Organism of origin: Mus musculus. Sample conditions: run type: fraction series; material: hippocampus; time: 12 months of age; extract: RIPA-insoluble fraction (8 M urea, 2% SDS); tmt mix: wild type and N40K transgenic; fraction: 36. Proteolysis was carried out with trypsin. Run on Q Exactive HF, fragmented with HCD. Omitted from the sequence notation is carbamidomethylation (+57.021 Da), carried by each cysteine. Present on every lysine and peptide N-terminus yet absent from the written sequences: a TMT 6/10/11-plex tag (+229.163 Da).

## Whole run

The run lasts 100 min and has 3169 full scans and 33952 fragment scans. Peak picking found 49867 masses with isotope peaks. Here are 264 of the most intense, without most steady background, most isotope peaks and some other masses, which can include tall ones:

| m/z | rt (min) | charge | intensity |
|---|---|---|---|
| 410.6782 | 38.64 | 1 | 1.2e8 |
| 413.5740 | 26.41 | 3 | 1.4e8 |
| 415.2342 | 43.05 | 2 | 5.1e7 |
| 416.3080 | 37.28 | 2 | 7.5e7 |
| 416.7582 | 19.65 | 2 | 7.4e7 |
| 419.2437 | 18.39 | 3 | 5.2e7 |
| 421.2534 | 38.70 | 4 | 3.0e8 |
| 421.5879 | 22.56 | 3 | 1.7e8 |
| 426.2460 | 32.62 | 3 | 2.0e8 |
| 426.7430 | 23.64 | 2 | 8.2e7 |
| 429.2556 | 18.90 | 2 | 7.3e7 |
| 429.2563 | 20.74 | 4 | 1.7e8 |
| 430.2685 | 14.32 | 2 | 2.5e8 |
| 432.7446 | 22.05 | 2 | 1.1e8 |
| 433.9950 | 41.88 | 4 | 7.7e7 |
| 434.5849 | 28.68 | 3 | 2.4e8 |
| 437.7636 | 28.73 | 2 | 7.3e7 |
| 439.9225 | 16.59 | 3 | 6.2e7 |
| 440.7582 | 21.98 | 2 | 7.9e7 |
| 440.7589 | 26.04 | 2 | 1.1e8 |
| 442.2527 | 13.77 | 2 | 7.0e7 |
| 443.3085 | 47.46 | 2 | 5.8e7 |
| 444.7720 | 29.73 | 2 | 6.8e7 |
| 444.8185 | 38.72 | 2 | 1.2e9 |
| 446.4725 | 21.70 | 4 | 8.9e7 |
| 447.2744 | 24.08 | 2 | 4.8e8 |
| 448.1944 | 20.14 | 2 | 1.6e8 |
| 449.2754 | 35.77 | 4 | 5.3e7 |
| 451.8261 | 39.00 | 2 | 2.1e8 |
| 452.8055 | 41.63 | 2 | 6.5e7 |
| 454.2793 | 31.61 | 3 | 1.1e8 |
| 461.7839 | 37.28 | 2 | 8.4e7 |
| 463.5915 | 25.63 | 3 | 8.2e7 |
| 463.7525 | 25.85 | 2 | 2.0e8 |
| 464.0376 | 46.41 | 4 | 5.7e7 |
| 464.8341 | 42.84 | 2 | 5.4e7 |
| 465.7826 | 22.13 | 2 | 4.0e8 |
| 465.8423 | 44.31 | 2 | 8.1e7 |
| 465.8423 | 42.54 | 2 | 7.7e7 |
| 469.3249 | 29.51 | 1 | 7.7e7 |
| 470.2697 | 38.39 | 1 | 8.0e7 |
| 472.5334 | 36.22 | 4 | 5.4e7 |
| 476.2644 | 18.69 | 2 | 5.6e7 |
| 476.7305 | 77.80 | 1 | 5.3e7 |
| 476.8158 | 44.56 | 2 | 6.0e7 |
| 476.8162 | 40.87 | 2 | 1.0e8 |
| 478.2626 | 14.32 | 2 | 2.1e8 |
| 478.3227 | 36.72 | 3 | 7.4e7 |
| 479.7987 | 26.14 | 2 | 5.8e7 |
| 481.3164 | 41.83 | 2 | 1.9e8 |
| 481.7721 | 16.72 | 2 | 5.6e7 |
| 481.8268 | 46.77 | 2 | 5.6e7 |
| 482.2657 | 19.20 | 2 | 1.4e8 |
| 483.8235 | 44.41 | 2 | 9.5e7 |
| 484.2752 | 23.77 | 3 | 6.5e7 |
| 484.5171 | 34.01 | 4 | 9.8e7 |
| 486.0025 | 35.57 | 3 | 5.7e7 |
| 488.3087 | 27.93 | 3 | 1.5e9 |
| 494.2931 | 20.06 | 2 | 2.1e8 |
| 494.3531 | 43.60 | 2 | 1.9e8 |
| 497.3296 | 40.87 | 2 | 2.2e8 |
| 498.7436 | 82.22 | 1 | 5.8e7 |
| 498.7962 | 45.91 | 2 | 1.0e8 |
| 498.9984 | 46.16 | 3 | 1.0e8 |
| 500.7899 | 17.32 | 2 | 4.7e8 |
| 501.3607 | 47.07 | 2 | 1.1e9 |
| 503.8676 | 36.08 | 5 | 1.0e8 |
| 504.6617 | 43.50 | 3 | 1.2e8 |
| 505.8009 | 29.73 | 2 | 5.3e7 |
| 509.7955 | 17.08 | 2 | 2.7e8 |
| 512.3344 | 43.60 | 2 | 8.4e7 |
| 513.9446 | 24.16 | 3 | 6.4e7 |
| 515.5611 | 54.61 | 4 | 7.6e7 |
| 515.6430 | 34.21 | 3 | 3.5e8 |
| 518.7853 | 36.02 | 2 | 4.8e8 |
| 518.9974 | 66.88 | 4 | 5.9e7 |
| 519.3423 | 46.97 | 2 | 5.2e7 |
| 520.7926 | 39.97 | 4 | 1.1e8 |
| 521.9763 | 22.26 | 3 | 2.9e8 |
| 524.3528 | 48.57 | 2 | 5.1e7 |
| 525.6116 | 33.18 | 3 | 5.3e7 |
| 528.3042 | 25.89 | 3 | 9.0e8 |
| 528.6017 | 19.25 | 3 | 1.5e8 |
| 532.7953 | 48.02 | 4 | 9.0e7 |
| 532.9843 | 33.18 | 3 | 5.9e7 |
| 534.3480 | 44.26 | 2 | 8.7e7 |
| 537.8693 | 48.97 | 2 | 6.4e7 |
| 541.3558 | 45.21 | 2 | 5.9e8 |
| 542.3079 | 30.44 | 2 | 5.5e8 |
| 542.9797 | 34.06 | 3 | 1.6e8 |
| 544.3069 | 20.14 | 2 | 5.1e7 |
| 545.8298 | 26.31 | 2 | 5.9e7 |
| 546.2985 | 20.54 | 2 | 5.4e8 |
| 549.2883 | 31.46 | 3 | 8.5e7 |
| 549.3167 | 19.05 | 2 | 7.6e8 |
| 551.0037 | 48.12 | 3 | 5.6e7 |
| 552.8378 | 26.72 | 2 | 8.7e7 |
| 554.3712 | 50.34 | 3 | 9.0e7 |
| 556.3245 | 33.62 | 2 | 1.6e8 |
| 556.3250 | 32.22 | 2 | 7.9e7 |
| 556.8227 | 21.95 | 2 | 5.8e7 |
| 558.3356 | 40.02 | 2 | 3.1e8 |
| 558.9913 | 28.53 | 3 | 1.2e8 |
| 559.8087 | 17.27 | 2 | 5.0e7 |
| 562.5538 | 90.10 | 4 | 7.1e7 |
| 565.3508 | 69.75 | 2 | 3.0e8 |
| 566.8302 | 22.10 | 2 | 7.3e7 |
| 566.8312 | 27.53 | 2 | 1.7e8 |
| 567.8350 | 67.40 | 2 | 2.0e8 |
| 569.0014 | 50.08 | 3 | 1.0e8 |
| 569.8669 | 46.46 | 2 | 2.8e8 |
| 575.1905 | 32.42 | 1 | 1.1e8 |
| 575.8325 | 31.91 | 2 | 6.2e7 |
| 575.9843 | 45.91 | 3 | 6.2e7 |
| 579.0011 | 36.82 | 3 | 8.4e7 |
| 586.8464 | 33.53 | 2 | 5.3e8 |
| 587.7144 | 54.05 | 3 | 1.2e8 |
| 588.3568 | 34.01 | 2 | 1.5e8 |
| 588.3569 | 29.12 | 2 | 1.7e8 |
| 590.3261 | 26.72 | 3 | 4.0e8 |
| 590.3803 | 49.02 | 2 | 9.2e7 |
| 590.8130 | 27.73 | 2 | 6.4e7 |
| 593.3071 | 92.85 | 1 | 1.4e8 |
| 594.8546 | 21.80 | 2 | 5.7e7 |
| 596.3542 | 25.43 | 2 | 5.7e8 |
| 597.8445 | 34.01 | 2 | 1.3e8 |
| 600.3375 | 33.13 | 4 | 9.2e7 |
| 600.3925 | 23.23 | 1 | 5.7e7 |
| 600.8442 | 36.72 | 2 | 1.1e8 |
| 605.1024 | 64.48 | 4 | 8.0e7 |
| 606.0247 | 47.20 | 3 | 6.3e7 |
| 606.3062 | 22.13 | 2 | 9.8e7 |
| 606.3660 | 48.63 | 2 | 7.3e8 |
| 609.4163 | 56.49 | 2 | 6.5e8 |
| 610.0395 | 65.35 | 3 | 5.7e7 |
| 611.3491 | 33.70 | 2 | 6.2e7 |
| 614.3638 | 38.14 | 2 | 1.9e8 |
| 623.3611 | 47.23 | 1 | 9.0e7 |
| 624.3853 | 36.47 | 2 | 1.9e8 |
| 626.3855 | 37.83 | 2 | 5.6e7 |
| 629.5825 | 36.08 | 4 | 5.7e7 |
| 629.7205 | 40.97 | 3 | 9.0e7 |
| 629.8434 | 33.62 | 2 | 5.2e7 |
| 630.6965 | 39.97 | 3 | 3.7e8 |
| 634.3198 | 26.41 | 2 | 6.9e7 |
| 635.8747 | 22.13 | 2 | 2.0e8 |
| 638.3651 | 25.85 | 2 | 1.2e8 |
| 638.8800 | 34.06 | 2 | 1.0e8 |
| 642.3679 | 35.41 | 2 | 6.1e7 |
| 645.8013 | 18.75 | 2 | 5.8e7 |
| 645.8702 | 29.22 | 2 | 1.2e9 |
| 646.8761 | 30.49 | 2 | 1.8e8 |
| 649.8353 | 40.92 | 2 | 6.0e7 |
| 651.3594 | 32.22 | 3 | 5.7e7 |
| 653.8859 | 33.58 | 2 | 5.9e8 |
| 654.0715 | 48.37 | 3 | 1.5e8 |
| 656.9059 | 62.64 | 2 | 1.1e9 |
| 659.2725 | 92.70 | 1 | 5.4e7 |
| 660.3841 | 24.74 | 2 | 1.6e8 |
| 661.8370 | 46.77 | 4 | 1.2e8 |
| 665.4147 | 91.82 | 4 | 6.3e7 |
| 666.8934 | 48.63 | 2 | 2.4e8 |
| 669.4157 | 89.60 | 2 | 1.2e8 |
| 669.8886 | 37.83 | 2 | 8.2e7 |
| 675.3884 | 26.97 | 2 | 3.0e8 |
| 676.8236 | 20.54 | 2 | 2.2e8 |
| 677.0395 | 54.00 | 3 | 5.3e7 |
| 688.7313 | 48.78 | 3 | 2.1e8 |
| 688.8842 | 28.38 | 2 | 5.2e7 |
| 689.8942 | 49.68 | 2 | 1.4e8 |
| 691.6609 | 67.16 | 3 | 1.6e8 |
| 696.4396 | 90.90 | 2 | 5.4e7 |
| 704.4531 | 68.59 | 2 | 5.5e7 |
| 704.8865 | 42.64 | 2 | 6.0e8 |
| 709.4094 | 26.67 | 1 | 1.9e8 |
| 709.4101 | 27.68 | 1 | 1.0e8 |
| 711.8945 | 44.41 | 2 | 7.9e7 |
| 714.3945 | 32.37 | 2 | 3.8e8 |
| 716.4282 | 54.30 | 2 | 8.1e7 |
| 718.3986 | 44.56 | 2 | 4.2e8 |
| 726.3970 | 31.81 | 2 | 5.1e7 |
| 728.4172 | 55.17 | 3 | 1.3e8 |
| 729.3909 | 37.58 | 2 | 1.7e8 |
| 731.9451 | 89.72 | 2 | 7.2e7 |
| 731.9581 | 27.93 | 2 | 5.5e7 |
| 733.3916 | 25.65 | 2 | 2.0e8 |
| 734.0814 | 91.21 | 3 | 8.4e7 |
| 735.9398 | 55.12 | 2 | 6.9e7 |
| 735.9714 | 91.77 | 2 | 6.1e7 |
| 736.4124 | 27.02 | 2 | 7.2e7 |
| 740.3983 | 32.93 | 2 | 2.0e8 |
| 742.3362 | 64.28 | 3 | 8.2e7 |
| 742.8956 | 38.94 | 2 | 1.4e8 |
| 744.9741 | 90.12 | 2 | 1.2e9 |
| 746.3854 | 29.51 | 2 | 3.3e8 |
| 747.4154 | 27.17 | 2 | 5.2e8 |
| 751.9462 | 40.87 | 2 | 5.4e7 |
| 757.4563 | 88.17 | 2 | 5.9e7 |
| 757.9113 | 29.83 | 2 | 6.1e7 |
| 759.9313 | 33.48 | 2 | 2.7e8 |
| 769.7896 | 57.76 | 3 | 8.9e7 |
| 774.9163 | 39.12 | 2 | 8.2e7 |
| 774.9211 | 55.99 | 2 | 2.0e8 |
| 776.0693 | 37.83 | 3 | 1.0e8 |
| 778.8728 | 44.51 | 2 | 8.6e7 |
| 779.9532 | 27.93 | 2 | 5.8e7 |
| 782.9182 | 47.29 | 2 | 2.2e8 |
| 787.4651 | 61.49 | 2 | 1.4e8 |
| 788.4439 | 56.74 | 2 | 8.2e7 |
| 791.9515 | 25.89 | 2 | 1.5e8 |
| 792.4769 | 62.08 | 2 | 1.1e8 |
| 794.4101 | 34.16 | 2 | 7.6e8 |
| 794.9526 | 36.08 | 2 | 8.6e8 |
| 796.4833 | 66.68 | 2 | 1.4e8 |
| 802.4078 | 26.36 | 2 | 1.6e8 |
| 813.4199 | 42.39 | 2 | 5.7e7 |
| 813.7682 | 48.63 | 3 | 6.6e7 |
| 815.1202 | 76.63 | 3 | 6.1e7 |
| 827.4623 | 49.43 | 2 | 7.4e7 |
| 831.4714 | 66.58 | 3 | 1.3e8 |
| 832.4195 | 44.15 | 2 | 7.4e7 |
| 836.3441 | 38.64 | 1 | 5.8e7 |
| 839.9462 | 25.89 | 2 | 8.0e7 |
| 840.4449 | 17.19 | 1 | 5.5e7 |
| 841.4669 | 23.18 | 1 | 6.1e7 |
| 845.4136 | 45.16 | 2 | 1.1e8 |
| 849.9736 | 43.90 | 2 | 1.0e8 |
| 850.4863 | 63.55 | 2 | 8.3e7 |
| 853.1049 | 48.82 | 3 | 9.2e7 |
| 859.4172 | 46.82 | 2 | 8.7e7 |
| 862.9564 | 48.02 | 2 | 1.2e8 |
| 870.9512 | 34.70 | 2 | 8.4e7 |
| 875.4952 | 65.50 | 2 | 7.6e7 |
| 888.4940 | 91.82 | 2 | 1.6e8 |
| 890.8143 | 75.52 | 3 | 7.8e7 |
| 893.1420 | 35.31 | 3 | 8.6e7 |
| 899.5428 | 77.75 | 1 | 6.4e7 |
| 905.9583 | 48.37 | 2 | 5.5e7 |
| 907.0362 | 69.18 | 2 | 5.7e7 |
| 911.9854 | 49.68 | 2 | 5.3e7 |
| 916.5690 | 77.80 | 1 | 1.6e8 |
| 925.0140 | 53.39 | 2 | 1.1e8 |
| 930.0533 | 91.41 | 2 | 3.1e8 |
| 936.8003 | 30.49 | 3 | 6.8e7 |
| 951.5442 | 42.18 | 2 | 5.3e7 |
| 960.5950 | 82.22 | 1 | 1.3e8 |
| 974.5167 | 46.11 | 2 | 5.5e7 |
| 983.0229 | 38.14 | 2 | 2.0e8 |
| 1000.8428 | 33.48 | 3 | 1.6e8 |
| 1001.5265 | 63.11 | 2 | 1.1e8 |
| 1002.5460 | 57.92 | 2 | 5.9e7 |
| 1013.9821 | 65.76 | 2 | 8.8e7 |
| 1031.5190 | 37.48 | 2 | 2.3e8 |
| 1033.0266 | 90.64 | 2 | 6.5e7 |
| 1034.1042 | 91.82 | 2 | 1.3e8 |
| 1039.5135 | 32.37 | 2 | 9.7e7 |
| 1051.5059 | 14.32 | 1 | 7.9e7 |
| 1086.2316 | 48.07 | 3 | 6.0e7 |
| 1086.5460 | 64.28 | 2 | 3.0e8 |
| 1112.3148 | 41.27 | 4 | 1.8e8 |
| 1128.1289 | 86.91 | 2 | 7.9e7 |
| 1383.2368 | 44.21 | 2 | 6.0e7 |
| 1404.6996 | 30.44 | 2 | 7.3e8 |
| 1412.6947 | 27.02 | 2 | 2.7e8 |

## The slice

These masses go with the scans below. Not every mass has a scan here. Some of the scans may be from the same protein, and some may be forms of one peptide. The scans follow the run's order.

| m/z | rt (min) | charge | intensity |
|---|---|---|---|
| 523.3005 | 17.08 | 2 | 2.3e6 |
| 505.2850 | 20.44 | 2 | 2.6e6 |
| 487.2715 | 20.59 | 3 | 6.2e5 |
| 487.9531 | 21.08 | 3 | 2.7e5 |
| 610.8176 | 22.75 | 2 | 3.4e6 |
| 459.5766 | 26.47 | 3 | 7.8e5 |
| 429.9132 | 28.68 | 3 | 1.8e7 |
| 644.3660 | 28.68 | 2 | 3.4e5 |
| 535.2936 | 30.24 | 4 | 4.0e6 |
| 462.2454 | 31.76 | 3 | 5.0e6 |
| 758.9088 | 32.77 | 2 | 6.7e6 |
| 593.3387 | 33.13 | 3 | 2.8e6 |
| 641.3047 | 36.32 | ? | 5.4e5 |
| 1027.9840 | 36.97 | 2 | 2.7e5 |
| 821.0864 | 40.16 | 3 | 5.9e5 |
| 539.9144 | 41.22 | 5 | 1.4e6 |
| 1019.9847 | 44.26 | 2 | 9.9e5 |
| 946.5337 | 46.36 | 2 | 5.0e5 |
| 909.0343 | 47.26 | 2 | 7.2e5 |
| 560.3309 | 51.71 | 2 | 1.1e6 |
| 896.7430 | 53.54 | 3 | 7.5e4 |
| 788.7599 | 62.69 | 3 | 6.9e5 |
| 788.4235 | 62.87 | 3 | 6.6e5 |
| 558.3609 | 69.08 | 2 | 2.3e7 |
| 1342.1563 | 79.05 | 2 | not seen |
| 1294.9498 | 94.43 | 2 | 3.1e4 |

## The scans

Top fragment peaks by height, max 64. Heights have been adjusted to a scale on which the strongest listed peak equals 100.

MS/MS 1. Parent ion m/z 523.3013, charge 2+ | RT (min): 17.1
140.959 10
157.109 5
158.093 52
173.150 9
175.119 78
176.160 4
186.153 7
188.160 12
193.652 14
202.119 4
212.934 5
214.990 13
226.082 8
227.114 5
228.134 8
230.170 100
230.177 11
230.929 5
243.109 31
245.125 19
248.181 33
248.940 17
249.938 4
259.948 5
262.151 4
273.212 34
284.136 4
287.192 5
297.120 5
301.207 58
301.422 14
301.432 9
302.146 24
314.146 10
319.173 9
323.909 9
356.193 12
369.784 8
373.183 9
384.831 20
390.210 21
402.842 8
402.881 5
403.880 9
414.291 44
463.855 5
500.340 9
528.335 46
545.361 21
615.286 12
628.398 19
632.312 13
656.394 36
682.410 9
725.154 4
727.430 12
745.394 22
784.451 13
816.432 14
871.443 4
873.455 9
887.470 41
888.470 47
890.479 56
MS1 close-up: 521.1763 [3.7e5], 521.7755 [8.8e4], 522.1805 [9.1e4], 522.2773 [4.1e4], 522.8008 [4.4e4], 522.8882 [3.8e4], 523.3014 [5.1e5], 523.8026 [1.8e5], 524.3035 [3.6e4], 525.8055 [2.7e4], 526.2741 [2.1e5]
Proposed peptide: AINQAGSR
Posterior probability: 99%
Not ruled out: none in contention
Protein: Probable E3 ubiquitin-protein ligase MID2 (Mid2, Q9QUS6) (or a close relative)
Annotated peaks: y1 at 175.119, y2 at 262.151, y3 at 319.173, y4 at 390.210, y6 at 632.312, y7 at 745.394, b1 at 301.207, b2 at 414.291, b3 at 528.335, b4 at 656.394, b5 at 727.430, b6 at 784.451, y1-H2O at 157.109, y1-NH3 at 158.093, y2-NH3 at 245.125, y3-NH3 at 302.146, y4-NH3 at 373.183, y6-NH3 at 615.286, a1 at 273.212, a3 at 500.340, a4 at 628.398, internal IN at 228.134, internal NQ at 243.109, internal NQA at 314.146, internal INQ at 356.193, cleaved tag at 230.170

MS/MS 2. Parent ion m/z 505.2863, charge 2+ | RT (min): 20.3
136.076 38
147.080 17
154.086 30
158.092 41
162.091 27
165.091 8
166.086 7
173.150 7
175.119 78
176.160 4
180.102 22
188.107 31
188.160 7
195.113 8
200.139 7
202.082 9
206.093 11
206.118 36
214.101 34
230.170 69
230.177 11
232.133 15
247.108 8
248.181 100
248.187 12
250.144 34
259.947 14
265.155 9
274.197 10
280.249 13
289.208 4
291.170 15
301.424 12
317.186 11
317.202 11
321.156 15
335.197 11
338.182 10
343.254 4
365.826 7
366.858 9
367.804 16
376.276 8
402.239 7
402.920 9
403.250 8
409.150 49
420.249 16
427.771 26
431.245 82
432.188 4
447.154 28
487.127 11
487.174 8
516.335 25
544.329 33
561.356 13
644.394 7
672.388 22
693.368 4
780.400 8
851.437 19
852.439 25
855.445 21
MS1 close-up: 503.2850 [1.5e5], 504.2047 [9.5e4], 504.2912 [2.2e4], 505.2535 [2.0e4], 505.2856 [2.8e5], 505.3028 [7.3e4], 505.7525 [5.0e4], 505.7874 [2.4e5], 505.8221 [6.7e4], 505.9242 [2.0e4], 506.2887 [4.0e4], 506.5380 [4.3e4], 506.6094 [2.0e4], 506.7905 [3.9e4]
Proposed peptide: none found

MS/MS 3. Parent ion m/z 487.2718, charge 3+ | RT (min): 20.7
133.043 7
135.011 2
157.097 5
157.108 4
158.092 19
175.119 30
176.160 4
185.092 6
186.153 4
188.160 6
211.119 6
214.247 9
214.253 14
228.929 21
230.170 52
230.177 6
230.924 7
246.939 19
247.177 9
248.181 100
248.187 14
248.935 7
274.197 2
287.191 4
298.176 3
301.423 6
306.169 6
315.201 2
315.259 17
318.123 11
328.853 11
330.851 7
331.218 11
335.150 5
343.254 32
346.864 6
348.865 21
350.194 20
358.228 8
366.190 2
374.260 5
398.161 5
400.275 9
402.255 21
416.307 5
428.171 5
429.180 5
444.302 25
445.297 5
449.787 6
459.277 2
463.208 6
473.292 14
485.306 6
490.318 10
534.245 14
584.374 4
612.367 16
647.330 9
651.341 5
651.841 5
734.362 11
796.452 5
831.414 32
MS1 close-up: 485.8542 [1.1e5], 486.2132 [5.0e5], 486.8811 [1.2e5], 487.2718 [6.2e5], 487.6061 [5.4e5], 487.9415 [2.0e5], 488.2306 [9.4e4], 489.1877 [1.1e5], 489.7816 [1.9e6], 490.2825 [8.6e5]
Proposed peptide: TAARPSLAQCR
Posterior probability: 99%
Not ruled out: none in contention
Protein: Kinesin-like protein KIFC3 (Kifc3, O35231)
Annotated peaks: y1 at 175.119, y2 at 335.150, y3 at 463.208, y4 at 534.245, y5 at 647.330, y6 at 734.362, y7 at 831.414, b1 at 331.218, b2 at 402.255, b3 at 473.292, b4²⁺ at 315.201, y1-H2O at 157.108, y1-NH3 at 158.092, y2-NH3 at 318.123, b4-NH3 at 612.367, b6-NH3 at 796.452, a2 at 374.260, a3 at 445.297, internal PSL at 298.176, Imm-C(cam) at 133.043, cleaved tag at 230.170

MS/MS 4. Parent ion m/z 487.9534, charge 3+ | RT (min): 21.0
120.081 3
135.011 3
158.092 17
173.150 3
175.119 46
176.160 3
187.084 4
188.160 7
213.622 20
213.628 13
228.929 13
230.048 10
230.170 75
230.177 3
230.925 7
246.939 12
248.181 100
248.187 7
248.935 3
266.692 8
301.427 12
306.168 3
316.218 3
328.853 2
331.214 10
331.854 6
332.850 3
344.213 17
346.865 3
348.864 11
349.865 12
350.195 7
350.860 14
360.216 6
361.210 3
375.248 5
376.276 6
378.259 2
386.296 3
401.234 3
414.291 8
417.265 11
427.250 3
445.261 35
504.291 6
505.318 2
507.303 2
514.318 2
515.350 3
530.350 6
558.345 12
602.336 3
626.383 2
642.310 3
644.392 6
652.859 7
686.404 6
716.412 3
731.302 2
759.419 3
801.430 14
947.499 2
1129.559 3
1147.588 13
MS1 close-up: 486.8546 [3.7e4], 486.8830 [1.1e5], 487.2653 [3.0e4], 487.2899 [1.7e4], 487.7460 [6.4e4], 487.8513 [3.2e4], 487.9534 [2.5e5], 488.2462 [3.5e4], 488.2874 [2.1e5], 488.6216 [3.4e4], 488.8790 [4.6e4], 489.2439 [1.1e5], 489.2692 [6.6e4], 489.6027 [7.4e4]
Proposed peptide: NTLQDEKR
Posterior probability: 99%
Not ruled out: none in contention
Protein: Myosin-11 (Myh11, O08638)
Annotated peaks: y1 at 175.119, y2²⁺ at 266.692, y3²⁺ at 331.214, b1 at 344.213, b2 at 445.261, b3 at 558.345, b4 at 686.404, b5 at 801.430, y1-NH3 at 158.092, y2-NH3 at 515.350, y3-NH3 at 644.392, y4-NH3 at 759.419, b2-H2O at 427.250, a1 at 316.218, a2 at 417.265, a3 at 530.350, internal DEK at 602.336, cleaved tag at 230.170

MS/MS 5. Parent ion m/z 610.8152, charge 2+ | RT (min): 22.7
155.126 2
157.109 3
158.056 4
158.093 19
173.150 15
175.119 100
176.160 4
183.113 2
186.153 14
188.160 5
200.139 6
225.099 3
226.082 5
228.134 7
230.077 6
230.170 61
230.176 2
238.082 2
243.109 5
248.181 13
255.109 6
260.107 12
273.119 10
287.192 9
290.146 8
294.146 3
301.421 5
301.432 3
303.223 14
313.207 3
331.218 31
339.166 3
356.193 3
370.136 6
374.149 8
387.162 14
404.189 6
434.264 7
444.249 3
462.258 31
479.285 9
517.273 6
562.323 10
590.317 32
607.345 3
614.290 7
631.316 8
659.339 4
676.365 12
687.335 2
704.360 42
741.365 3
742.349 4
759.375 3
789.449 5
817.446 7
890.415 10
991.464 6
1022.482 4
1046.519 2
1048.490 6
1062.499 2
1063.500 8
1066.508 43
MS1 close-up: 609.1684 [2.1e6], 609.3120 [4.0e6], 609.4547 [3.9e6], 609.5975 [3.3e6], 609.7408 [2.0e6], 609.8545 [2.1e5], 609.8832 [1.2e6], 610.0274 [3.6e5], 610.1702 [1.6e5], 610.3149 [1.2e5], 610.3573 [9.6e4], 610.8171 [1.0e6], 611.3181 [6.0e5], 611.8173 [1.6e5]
Proposed peptide: TMPSGLDDR
Posterior probability: 90%
Not ruled out: none in contention
Protein: Dedicator of cytokinesis protein 1 (Dock1, Q8BUR4)
Annotated peaks: y1 at 175.119, y2 at 290.146, b1 at 331.218, b2 at 462.258, y1-H2O at 157.109, y1-NH3 at 158.093, y2-NH3 at 273.119, y3-H2O at 387.162, b2-H2O at 444.249, a1 at 303.223, a2 at 434.264, cleaved tag at 230.170

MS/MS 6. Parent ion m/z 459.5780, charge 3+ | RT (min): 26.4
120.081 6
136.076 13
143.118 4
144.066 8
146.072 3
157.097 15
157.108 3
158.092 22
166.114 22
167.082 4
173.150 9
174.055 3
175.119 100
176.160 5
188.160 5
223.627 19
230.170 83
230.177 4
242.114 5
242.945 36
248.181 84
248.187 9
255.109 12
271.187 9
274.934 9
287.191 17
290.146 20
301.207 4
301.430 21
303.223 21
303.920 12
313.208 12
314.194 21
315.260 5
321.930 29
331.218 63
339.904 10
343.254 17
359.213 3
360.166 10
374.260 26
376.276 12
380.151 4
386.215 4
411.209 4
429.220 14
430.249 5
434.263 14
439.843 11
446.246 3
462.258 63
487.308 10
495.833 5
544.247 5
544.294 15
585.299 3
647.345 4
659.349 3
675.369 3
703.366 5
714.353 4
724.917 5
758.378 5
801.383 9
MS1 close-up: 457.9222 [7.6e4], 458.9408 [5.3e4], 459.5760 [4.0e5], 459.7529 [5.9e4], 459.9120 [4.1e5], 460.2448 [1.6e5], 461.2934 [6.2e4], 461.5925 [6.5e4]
Against scan 5, this peptide measures about 156.10 Da heavier. Shared peaks include scan 5's b1, b2 and y1. Shifted by that mass: that scan's y2 to 446.246 (y3 here).
Proposed peptide: TMPSGLDDRR
Posterior probability: 99%
Not ruled out: none in contention
Protein: Dedicator of cytokinesis protein 1 (Dock1, Q8BUR4)
Annotated peaks: y1 at 175.119, y2²⁺ at 166.114, y3 at 446.246, y3²⁺ at 223.627, b1 at 331.218, b2 at 462.258, b5 at 703.366, y1-H2O at 157.108, y1-NH3 at 158.092, y2-H2O at 313.208, y2-NH3 at 314.194, y3-NH3 at 429.220, y4-NH3 at 544.247, y6-NH3 at 714.353, y7-NH3 at 801.383, a1 at 303.223, a2 at 434.263, a5 at 675.369, internal PSG at 242.114, cleaved tag at 230.170

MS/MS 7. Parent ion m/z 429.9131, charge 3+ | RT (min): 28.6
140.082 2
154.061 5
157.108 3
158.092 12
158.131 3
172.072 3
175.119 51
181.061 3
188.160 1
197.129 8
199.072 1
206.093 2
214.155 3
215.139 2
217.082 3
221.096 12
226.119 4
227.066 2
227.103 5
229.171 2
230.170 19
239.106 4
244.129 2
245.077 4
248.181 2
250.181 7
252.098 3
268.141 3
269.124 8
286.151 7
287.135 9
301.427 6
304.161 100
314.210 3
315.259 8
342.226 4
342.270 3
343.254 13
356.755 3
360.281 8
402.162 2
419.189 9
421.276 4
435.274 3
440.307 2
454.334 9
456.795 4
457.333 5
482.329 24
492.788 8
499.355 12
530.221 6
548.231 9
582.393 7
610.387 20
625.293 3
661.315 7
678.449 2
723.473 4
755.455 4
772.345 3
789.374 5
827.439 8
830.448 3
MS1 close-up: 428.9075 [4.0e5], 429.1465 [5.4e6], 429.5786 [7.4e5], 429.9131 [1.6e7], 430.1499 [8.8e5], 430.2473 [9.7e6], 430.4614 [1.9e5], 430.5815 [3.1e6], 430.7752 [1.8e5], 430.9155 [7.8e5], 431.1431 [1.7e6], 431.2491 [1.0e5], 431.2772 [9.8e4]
Proposed peptide: LRQLEDER
Posterior probability: 99%
Not ruled out: none in contention
Protein: Myosin-11 (Myh11, O08638)
Annotated peaks: y1 at 175.119, y2 at 304.161, y3 at 419.189, y4 at 548.231, y5 at 661.315, y6 at 789.374, b1 at 343.254, b2 at 499.355, b2²⁺ at 250.181, b3²⁺ at 314.210, b5²⁺ at 435.274, b6²⁺ at 492.788, y1-H2O at 157.108, y1-NH3 at 158.092, y2-H2O at 286.151, y2-NH3 at 287.135, y3-NH3 at 402.162, y4-H2O at 530.221, y6-NH3 at 772.345, b2-NH3 at 482.329, b3-NH3 at 610.387, b4-NH3 at 723.473, a1 at 315.259, internal ED-CO at 217.082, internal ED-H2O at 227.066, internal ED at 245.077, cleaved tag at 230.170

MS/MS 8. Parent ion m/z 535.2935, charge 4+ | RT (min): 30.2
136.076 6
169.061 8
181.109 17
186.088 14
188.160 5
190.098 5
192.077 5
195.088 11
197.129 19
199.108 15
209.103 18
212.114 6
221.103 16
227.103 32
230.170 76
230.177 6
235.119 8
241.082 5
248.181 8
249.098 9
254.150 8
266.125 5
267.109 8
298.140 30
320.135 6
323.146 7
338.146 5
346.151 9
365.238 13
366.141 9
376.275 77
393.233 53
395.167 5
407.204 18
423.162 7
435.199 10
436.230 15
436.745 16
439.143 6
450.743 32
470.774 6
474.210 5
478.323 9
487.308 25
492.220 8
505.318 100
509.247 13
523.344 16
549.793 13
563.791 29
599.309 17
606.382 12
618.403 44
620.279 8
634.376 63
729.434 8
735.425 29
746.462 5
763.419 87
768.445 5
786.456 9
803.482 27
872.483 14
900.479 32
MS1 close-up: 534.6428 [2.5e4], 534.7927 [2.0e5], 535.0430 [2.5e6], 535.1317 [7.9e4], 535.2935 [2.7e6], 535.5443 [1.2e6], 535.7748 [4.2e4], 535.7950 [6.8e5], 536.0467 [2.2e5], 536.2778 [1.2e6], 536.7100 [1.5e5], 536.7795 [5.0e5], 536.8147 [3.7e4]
Proposed peptide: YLQEHPEAHGQIEK as its M+1 isotope
Posterior probability: 99%
Not ruled out: none in contention
Protein: Dedicator of cytokinesis protein 1 (Dock1, Q8BUR4)
Annotated peaks: y1 at 376.275, y2 at 505.318, y3 at 618.403, y4 at 746.462, y5 at 803.482, y6²⁺ at 470.774, b1 at 393.233, b3 at 634.376, b4 at 763.419, b5 at 900.479, b5²⁺ at 450.743, b7²⁺ at 563.791, b8²⁺ at 599.309, y2-H2O at 487.308, y4-NH3 at 729.434, y5-NH3 at 786.456, a1 at 365.238, a2 at 478.323, a3 at 606.382, a4 at 735.425, a5 at 872.483, internal AH-CO at 181.109, internal GQ at 186.088, internal HG at 195.088, internal PE-CO at 199.108, internal AH at 209.103, internal PE at 227.103, internal HP at 235.119, internal EH-H2O at 249.098, internal AHG at 266.125, internal EH at 267.109, internal PEA at 298.140, internal EAH-H2O at 320.135, internal HGQ at 323.146, internal EAH at 338.146, internal QEH at 395.167, internal HPEA at 435.199, internal HGQI at 436.230, internal QEHP at 492.220, internal PEAHGQ at 620.279, Imm-Y at 136.076, cleaved tag at 230.170

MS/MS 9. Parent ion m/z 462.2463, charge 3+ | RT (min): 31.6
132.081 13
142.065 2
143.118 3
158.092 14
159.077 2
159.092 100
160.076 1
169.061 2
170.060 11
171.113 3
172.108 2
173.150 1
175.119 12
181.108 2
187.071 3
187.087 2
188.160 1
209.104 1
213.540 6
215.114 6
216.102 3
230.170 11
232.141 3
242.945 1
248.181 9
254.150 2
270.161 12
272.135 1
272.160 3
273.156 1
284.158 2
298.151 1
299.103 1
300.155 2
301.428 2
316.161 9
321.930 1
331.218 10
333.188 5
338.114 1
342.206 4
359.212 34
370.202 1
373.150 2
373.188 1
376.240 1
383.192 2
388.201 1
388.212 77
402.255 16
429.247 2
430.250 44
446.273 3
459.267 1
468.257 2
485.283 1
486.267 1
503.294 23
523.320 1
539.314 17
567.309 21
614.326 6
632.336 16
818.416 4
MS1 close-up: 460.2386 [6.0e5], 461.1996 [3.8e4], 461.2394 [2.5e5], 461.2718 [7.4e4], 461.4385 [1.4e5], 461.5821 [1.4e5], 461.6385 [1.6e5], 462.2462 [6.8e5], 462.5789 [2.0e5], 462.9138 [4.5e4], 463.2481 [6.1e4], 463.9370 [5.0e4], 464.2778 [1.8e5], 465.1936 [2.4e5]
Proposed peptide: EAHWEGLTGR
Posterior probability: 99%
Not ruled out: none in contention
Protein: Glutamate receptor ionotropic, kainate 2 (Grik2, P39087)
Annotated peaks: y1 at 175.119, y2 at 232.141, y3 at 333.188, y4 at 446.273, y5 at 503.294, y6 at 632.336, y7 at 818.416, b1 at 359.212, b2 at 430.250, b3 at 567.309, b3²⁺ at 284.158, y1-NH3 at 158.092, y2-NH3 at 215.114, y3-NH3 at 316.161, y4-NH3 at 429.247, y5-H2O at 485.283, y5-NH3 at 486.267, y6-H2O at 614.326, a1 at 331.218, a2 at 402.255, a3 at 539.314, internal GL-CO at 143.118, internal TG at 159.077, internal EG-H2O at 169.061, internal GL at 171.113, internal AH-CO at 181.108, internal EG at 187.071, internal AH at 209.104, internal GLT-H2O at 254.150, internal GLT at 272.160, internal EGL at 300.155, internal WEG at 373.150, Imm-W at 159.092, cleaved tag at 230.170

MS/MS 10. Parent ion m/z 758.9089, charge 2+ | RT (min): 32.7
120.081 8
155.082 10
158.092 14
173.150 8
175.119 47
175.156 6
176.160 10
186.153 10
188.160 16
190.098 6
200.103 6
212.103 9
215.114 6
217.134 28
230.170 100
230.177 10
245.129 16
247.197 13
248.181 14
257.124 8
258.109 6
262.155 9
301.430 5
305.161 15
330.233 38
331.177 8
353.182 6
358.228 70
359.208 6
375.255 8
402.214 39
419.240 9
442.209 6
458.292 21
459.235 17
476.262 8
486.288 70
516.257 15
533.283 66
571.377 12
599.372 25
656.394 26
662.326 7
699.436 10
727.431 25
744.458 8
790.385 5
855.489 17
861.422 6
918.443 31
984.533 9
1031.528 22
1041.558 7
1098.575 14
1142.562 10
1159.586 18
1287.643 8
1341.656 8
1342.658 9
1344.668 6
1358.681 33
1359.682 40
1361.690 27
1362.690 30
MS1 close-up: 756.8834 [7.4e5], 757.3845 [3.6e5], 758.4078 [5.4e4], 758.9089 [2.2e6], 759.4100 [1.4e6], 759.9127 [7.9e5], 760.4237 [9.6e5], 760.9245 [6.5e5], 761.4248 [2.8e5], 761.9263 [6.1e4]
Proposed peptide: QQIGAQEGGPFR
Posterior probability: 99%
Not ruled out: none in contention
Protein: Large ribosomal subunit protein bL32m (Mrpl32, Q9DCI9)
Annotated peaks: y1 at 175.119, y3 at 419.240, y4 at 476.262, y5 at 533.283, y6 at 662.326, y7 at 790.385, y8 at 861.422, y9 at 918.443, y10 at 1031.528, y11 at 1159.586, b1 at 358.228, b2 at 486.288, b3 at 599.372, b4 at 656.394, b5 at 727.431, b6 at 855.489, b7 at 984.533, b8 at 1041.558, b9 at 1098.575, y1-NH3 at 158.092, y2-NH3 at 305.161, y3-NH3 at 402.214, y4-NH3 at 459.235, y11-NH3 at 1142.562, a1 at 330.233, a2 at 458.292, a3 at 571.377, a5 at 699.436, internal GP at 155.082, internal AQ at 200.103, internal GGP at 212.103, internal PF-CO at 217.134, internal PF at 245.129, internal GAQ at 257.124, internal QE at 258.109, Imm-F at 120.081, cleaved tag at 230.170

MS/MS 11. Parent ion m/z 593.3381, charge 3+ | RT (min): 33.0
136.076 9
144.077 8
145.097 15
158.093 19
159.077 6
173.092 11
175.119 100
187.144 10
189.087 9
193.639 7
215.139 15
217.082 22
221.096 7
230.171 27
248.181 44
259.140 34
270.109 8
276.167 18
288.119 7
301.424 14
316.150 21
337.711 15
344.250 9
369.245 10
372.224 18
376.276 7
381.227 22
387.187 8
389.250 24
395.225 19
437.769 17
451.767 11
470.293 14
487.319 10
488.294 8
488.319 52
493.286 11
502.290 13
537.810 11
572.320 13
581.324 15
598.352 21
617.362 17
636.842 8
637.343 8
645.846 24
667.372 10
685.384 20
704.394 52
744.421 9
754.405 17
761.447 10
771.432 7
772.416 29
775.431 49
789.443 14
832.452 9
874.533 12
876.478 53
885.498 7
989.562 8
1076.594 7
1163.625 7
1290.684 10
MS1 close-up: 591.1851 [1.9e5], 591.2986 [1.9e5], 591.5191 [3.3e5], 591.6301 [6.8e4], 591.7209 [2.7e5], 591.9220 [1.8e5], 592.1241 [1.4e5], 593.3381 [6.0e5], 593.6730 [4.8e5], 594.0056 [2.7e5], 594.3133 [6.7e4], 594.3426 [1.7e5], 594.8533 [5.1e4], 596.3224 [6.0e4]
Proposed peptide: RTQSSLTASEVLTR
Posterior probability: 99%
Not ruled out: none in contention
Protein: Leucine zipper protein 1 (Luzp1, Q8R4U7)
Annotated peaks: y1 at 175.119, y2 at 276.167, y3 at 389.250, y4 at 488.319, y5 at 617.362, y6 at 704.394, y7 at 775.431, y8 at 876.478, y9 at 989.562, y10 at 1076.594, y11 at 1163.625, b1²⁺ at 193.639, b2 at 487.319, b5 at 789.443, b5²⁺ at 395.225, b6²⁺ at 451.767, b7²⁺ at 502.290, b8²⁺ at 537.810, b9²⁺ at 581.324, b10 at 1290.684, b10²⁺ at 645.846, y1-NH3 at 158.093, y2-NH3 at 259.140, y3-NH3 at 372.224, b2-NH3 at 470.293, b3-NH3 at 598.352, b4-NH3 at 685.384, b5-H2O at 771.432, b5-NH3 at 772.416, b6-NH3 at 885.498, b7-H2O²⁺ at 493.286, b9-H2O²⁺ at 572.320, b10-H2O²⁺ at 636.842, a5 at 761.447, internal TA-CO at 145.097, internal AS at 159.077, internal TA at 173.092, internal LT-CO at 187.144, internal SE-CO at 189.087, internal LT at 215.139, internal SE at 217.082, internal ASE-H2O at 270.109, internal ASE at 288.119, internal SEV at 316.150, internal ASEV at 387.187, cleaved tag at 230.171, b10-H2O²⁺ 13C at 637.343

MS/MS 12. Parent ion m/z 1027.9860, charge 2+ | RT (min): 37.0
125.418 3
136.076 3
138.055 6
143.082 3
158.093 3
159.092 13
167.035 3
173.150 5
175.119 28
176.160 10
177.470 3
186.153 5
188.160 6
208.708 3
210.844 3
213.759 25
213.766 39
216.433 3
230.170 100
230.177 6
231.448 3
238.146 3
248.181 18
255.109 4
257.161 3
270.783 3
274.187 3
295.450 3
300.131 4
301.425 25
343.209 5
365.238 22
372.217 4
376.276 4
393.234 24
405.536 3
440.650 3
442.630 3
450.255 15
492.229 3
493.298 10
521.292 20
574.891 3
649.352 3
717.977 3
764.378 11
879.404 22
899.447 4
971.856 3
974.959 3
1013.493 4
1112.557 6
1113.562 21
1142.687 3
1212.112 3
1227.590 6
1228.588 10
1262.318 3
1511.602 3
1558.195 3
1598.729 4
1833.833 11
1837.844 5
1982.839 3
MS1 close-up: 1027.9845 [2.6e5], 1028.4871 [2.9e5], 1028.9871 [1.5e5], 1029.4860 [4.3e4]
Proposed peptide: YGAQDDVNGQWNGM[+15.9949]VR
Posterior probability: 98%
Not ruled out: none in contention
Protein: Glutamate receptor ionotropic, kainate 2 (Grik2, P39087)
Annotated peaks: y1 at 175.119, y2 at 274.187, b1 at 393.234, b2 at 450.255, b3 at 521.292, b4 at 649.352, b5 at 764.378, b6 at 879.404, y1-NH3 at 158.093, y2-NH3 at 257.161, y8-CH4SO at 899.447, y9-CH4SO at 1013.493, y10-CH4SO at 1112.557, y11-CH4SO at 1227.590, y15-CH4SO at 1598.729, a1 at 365.238, a3 at 493.298, internal NGQ at 300.131, Imm-Y at 136.076, Imm-W at 159.092, cleaved tag at 230.170

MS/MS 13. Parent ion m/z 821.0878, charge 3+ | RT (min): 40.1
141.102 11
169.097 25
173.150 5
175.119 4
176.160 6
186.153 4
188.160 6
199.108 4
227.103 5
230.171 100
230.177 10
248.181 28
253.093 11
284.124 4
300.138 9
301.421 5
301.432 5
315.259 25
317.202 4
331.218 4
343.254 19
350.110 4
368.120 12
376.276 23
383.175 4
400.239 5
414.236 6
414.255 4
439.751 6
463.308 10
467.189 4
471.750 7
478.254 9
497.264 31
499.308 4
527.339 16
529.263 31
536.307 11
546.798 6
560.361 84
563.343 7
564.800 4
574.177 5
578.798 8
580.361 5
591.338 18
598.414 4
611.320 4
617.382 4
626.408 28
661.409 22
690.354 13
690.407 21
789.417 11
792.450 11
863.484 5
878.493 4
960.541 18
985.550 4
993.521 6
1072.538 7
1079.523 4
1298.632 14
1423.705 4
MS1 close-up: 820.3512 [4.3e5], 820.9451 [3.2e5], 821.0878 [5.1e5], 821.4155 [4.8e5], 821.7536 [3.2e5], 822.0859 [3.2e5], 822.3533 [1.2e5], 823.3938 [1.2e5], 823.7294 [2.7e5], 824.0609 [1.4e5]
Proposed peptide: TM[+15.9949]IVHDDVESEPAMTPSK
Posterior probability: 99%
Not ruled out: none in contention
Protein: Mitogen-activated protein kinase kinase kinase kinase 4 (Map4k4, P97820)
Annotated peaks: y1 at 376.276, y2 at 463.308, y3 at 560.361, y4 at 661.409, y5 at 792.450, y6 at 863.484, y7 at 960.541, b1 at 331.218, b2 at 478.254, b3 at 591.338, b4 at 690.407, b5²⁺ at 414.236, b6²⁺ at 471.750, b7²⁺ at 529.263, b8²⁺ at 578.798, b2-CH4SO at 414.255, b3-CH4SO at 527.339, b4-CH4SO at 626.408, b6-CH4SO at 878.493, b7-CH4SO at 993.521, a3 at 563.343, internal PAM at 300.138, internal HDD at 368.120, internal VHDD at 467.189, cleaved tag at 230.171

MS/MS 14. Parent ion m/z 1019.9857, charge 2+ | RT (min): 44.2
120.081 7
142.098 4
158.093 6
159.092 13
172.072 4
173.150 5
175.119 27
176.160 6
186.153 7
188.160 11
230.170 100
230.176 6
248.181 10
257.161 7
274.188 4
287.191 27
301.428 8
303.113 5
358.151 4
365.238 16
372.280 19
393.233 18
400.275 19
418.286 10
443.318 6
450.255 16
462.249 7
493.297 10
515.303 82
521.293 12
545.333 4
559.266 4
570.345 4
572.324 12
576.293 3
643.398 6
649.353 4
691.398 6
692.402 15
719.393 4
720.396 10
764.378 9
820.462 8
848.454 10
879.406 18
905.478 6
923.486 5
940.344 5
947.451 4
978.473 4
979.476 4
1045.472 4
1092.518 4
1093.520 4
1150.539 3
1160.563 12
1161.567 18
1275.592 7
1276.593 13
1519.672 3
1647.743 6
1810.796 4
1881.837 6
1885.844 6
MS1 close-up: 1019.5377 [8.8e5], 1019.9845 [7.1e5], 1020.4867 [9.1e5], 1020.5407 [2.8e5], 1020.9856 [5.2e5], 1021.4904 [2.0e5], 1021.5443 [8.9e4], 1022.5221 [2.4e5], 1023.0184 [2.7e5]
Compared with scan 12, this peptide measures about 16.00 Da lighter. Recurring here: that scan's b1, b2, b3, b4, b5, b6, y1 and y2.
Proposed peptide: YGAQDDVNGQWNGMVR
Posterior probability: 99%
Not ruled out: none in contention
Protein: Glutamate receptor ionotropic, kainate 2 (Grik2, P39087)
Annotated peaks: y1 at 175.119, y2 at 274.188, y4 at 462.249, y5 at 576.293, y8 at 947.451, y10 at 1160.563, y11 at 1275.592, b1 at 393.233, b2 at 450.255, b3 at 521.293, b4 at 649.353, b5 at 764.378, b6 at 879.406, b7 at 978.473, b8 at 1092.518, y1-NH3 at 158.093, y2-NH3 at 257.161, y5-NH3 at 559.266, a1 at 365.238, a3 at 493.297, internal NGM at 303.113, internal WNG at 358.151, Imm-W at 159.092, cleaved tag at 230.170, b7 13C at 979.476, b8 13C at 1093.520

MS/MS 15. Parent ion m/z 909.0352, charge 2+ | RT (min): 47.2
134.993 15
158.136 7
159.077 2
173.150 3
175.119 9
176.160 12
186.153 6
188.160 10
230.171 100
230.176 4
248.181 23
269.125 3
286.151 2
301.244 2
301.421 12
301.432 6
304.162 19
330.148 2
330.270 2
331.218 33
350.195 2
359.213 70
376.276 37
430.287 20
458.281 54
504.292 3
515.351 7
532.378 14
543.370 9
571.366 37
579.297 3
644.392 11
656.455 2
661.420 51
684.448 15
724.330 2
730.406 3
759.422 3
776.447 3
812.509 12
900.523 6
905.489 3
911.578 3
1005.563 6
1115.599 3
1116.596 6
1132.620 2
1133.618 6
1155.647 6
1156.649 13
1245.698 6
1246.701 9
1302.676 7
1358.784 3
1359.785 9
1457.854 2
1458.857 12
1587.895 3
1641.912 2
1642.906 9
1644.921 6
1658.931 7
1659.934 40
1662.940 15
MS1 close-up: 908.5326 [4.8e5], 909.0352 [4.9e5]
Proposed peptide: EVLLQVEDERK as its M+1 isotope
Posterior probability: 99%
Not ruled out: none in contention
Protein: Myosin-11 (Myh11, O08638)
Annotated peaks: y1 at 376.276, y2 at 532.378, y3 at 661.420, y4 at 776.447, y5 at 905.489, y7 at 1132.620, y8 at 1245.698, y9 at 1358.784, y10 at 1457.854, b1 at 359.213, b2 at 458.281, b3 at 571.366, b4 at 684.448, b5 at 812.509, b6 at 911.578, b8 at 1155.647, y2-NH3 at 515.351, y3-NH3 at 644.392, y4-NH3 at 759.422, y7-NH3 at 1115.599, a1 at 331.218, a2 at 430.287, a3 at 543.370, a4 at 656.455, internal ER at 286.151, cleaved tag at 230.171, y7-NH3 13C at 1116.596, y7 13C at 1133.618, b8 13C at 1156.649, y8 13C at 1246.701, y9 13C at 1359.785, y10 13C at 1458.857

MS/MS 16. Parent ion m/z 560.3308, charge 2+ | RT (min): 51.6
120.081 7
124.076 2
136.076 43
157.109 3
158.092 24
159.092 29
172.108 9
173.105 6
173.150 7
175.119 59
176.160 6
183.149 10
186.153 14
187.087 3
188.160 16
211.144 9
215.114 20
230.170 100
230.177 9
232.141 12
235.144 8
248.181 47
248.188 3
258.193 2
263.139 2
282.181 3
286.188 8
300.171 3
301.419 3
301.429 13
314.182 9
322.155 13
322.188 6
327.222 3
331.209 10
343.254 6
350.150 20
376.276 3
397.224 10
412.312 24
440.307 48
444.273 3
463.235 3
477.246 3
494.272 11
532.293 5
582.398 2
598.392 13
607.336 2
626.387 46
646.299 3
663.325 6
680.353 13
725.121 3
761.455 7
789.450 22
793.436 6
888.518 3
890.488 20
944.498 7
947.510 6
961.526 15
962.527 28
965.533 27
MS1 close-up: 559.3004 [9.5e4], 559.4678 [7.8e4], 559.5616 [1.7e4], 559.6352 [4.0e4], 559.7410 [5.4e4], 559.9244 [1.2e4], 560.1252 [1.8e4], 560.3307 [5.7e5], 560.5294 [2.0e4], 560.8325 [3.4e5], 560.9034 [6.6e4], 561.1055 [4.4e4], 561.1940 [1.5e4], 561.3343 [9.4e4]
Proposed peptide: PIWYVGR
Posterior probability: 99%
Not ruled out: none in contention
Protein: 2-oxoglutarate dehydrogenase-like, mitochondrial (Ogdhl, E9Q7L0)
Annotated peaks: y1 at 175.119, y2 at 232.141, y3 at 331.209, y4 at 494.272, y5 at 680.353, y6 at 793.436, y6²⁺ at 397.224, b1 at 327.222, b2 at 440.307, b3 at 626.387, b4 at 789.450, b5 at 888.518, y1-H2O at 157.109, y1-NH3 at 158.092, y2-NH3 at 215.114, y3-NH3 at 314.182, y4-NH3 at 477.246, y5-NH3 at 663.325, a2 at 412.312, a3 at 598.392, a4 at 761.455, internal YV-CO at 235.144, internal YV at 263.139, internal IW at 300.171, internal WY-CO at 322.155, internal WY at 350.150, internal IWY at 463.235, Imm-Y at 136.076, Imm-W at 159.092, cleaved tag at 230.170

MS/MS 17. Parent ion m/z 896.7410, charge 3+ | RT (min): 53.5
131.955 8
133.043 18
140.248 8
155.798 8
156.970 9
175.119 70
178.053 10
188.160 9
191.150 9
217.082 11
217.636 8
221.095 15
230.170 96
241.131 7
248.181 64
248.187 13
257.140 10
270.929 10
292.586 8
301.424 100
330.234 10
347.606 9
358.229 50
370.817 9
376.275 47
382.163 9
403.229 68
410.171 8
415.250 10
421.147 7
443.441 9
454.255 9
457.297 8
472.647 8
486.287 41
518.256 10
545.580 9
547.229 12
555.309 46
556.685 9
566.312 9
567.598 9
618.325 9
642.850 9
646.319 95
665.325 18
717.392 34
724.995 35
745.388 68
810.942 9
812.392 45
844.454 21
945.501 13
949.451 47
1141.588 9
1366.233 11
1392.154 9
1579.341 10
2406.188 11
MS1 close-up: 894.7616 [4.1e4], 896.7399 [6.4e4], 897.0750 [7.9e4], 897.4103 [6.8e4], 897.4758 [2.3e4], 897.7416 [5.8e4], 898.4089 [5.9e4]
Proposed peptide: QGACVVTGSEDM[+15.9949]CVHFFDVER
Posterior probability: 99%
Not ruled out: none in contention
Protein: WD repeat-containing protein 13 (Wdr13, Q91V09)
Annotated peaks: y1 at 175.119, y3 at 403.229, y4 at 518.256, y5 at 665.325, y6 at 812.392, y7 at 949.451, b1 at 358.229, b2 at 415.250, b3 at 486.287, b4 at 646.319, b5 at 745.388, b6 at 844.454, b7 at 945.501, a1 at 330.234, a4 at 618.325, a5 at 717.392, internal SE at 217.082, internal FFD at 410.171, internal HFFD at 547.229, Imm-C(cam) at 133.043, cleaved tag at 230.170

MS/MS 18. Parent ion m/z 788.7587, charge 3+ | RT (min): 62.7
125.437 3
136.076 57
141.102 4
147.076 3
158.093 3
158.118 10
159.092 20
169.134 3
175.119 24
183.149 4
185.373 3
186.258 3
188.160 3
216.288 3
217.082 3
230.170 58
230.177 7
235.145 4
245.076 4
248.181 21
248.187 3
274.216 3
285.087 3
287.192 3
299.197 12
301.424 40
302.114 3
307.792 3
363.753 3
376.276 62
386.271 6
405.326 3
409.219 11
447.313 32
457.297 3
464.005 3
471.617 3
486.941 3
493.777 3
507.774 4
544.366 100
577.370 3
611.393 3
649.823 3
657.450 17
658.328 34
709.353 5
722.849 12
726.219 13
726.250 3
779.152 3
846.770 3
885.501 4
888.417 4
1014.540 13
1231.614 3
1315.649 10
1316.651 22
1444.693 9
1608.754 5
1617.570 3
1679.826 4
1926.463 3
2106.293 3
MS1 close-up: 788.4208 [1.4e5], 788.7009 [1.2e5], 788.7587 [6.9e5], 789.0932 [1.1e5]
Proposed peptide: RIQEEEWDEYVIPAK as its M+1 isotope
Posterior probability: 99%
Not ruled out: none in contention
Protein: Rho guanine nucleotide exchange factor 28 (Arhgef28, P97433)
Annotated peaks: y1 at 376.276, y2 at 447.313, y3 at 544.366, y4 at 657.450, b1 at 386.271, b5 at 885.501, b6 at 1014.540, b6²⁺ at 507.774, b8 at 1315.649, b8²⁺ at 658.328, b9 at 1444.693, b9²⁺ at 722.849, internal DE-CO at 217.082, internal DE at 245.076, internal WD at 302.114, Imm-Y at 136.076, Imm-W at 159.092, cleaved tag at 230.170, b8 13C at 1316.651

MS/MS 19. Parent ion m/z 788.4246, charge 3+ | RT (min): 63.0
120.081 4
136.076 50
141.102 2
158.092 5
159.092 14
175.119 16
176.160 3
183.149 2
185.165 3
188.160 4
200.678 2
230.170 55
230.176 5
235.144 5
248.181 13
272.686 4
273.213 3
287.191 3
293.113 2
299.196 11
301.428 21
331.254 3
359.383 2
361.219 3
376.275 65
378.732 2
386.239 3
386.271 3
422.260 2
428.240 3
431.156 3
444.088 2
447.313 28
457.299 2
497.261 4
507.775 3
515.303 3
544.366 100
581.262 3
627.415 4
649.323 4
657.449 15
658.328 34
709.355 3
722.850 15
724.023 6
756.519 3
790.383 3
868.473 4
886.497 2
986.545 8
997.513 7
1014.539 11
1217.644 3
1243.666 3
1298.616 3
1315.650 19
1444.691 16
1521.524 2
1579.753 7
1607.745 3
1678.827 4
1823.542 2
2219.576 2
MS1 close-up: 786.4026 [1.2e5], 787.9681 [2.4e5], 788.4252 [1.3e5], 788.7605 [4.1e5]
Proposed peptide: RIQEEEWDEYVIPAK
Posterior probability: 99%
Not ruled out: none in contention
Protein: Rho guanine nucleotide exchange factor 28 (Arhgef28, P97433)
Annotated peaks: y1 at 376.275, y2 at 447.313, y3 at 544.366, y3²⁺ at 272.686, y4 at 657.449, y5 at 756.519, b1 at 386.271, b3 at 627.415, b4²⁺ at 378.732, b6 at 1014.539, b6²⁺ at 507.775, b8 at 1315.650, b8²⁺ at 658.328, b9 at 1444.691, b9²⁺ at 722.850, b10 at 1607.745, b5-NH3 at 868.473, b6-NH3 at 997.513, b8-NH3 at 1298.616, b8-H2O²⁺ at 649.323, a6 at 986.545, a10 at 1579.753, internal EY at 293.113, internal EWD at 431.156, Imm-Y at 136.076, Imm-W at 159.092, cleaved tag at 230.170

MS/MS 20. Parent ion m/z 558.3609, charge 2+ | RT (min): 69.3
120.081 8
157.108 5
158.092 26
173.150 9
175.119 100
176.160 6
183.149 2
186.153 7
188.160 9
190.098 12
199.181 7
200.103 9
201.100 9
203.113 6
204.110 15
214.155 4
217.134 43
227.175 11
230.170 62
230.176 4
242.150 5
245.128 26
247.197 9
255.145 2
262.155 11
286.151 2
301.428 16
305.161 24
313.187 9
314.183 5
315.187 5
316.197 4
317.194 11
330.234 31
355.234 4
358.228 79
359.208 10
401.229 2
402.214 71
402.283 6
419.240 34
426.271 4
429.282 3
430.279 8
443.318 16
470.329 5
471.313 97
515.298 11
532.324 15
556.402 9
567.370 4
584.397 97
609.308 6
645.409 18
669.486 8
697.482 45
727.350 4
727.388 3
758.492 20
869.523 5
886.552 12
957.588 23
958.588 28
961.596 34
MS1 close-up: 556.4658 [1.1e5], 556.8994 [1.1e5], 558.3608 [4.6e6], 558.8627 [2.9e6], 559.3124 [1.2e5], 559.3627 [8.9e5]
Proposed peptide: QILLPFR
Posterior probability: 99%
Not ruled out: none in contention
Protein: 2-oxoglutarate dehydrogenase-like, mitochondrial (Ogdhl, E9Q7L0)
Annotated peaks: y1 at 175.119, y3 at 419.240, y4 at 532.324, y5 at 645.409, y6 at 758.492, b1 at 358.228, b2 at 471.313, b3 at 584.397, b4 at 697.482, y1-H2O at 157.108, y1-NH3 at 158.092, y2-NH3 at 305.161, y3-H2O at 401.229, y3-NH3 at 402.214, y4-NH3 at 515.298, b3-NH3 at 567.370, a1 at 330.234, a2 at 443.318, a3 at 556.402, a4 at 669.486, internal IL-CO at 199.181, internal PF-CO at 217.134, internal IL at 227.175, internal PF at 245.128, Imm-F at 120.081, cleaved tag at 230.170

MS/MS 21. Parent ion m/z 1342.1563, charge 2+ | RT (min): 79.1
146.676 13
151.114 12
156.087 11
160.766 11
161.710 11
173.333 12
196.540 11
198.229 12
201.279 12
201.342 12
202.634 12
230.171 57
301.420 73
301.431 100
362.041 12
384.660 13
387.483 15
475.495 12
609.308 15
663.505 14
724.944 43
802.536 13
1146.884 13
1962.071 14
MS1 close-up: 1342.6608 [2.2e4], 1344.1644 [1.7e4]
Proposed peptide: unidentified

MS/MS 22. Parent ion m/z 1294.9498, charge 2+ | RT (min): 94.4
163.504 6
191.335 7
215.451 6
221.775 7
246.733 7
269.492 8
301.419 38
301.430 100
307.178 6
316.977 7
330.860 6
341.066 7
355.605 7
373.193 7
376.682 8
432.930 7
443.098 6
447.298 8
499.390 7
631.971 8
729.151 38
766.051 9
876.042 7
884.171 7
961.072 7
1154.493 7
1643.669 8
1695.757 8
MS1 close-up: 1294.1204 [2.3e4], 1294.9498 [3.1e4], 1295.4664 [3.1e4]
Proposed peptide: unknown

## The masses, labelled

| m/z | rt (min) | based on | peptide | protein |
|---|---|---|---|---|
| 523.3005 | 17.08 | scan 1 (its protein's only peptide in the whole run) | AINQAGSR | Mid2 (or a close relative) (rests on one peptide) |
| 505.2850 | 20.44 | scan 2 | unlabelled | - |
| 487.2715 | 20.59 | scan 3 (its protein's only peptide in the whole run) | TAARPSLAQCR | Kifc3 (rests on one peptide) |
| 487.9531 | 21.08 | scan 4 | NTLQDEKR | Myh11 |
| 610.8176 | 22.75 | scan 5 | TMPSGLDDR | Dock1 |
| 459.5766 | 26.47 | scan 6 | TMPSGLDDRR | Dock1 |
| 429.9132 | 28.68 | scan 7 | LRQLEDER | Myh11 |
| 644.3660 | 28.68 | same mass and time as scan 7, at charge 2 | LRQLEDER | Myh11 |
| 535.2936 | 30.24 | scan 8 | YLQEHPEAHGQIEK as its M+1 isotope | Dock1 |
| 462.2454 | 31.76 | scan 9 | EAHWEGLTGR | Grik2 |
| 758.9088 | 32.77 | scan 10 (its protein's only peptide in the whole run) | QQIGAQEGGPFR | Mrpl32 (rests on one peptide) |
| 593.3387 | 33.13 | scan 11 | RTQSSLTASEVLTR | Luzp1 |
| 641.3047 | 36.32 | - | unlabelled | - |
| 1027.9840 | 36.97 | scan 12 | YGAQDDVNGQWNGM[+15.9949]VR | Grik2 |
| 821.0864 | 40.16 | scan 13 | TM[+15.9949]IVHDDVESEPAMTPSK | Map4k4 |
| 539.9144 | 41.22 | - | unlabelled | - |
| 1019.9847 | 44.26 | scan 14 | YGAQDDVNGQWNGMVR | Grik2 |
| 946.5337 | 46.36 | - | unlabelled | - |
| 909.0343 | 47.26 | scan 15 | EVLLQVEDERK as its M+1 isotope | Myh11 |
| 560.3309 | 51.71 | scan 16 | PIWYVGR | Ogdhl |
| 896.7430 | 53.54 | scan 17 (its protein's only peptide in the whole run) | QGACVVTGSEDM[+15.9949]CVHFFDVER | Wdr13 (rests on one peptide) |
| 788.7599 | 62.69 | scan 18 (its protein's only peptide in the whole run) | RIQEEEWDEYVIPAK as its M+1 isotope | Arhgef28 (rests on one peptide) |
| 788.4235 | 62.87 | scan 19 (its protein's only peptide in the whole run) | RIQEEEWDEYVIPAK | Arhgef28 (rests on one peptide) |
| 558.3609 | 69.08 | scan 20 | QILLPFR | Ogdhl |
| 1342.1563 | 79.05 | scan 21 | unlabelled | - |
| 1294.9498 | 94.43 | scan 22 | unlabelled | - |

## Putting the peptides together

- Scans 4, 7 and 15: 3 peptides of Myosin-11 (Myh11, O08638). These scans cover residues 1338-1345, 1725-1732 and 1853-1863 of its 1972 residues.
- Scans 5, 6 and 8: 3 peptides of Dedicator of cytokinesis protein 1 (Dock1, Q8BUR4). These scans cover residues 1550-1563 and 1616-1625 of its 1865 residues.
- Scans 9, 12 and 14: 2 peptides of Glutamate receptor ionotropic, kainate 2 (Grik2, P39087). These scans cover residues 365-374 and 488-503 of its 908 residues.
- Scans 16 and 20: 2 peptides of 2-oxoglutarate dehydrogenase-like, mitochondrial (Ogdhl, E9Q7L0). These scans cover residues 850-856 and 987-993 of its 1029 residues.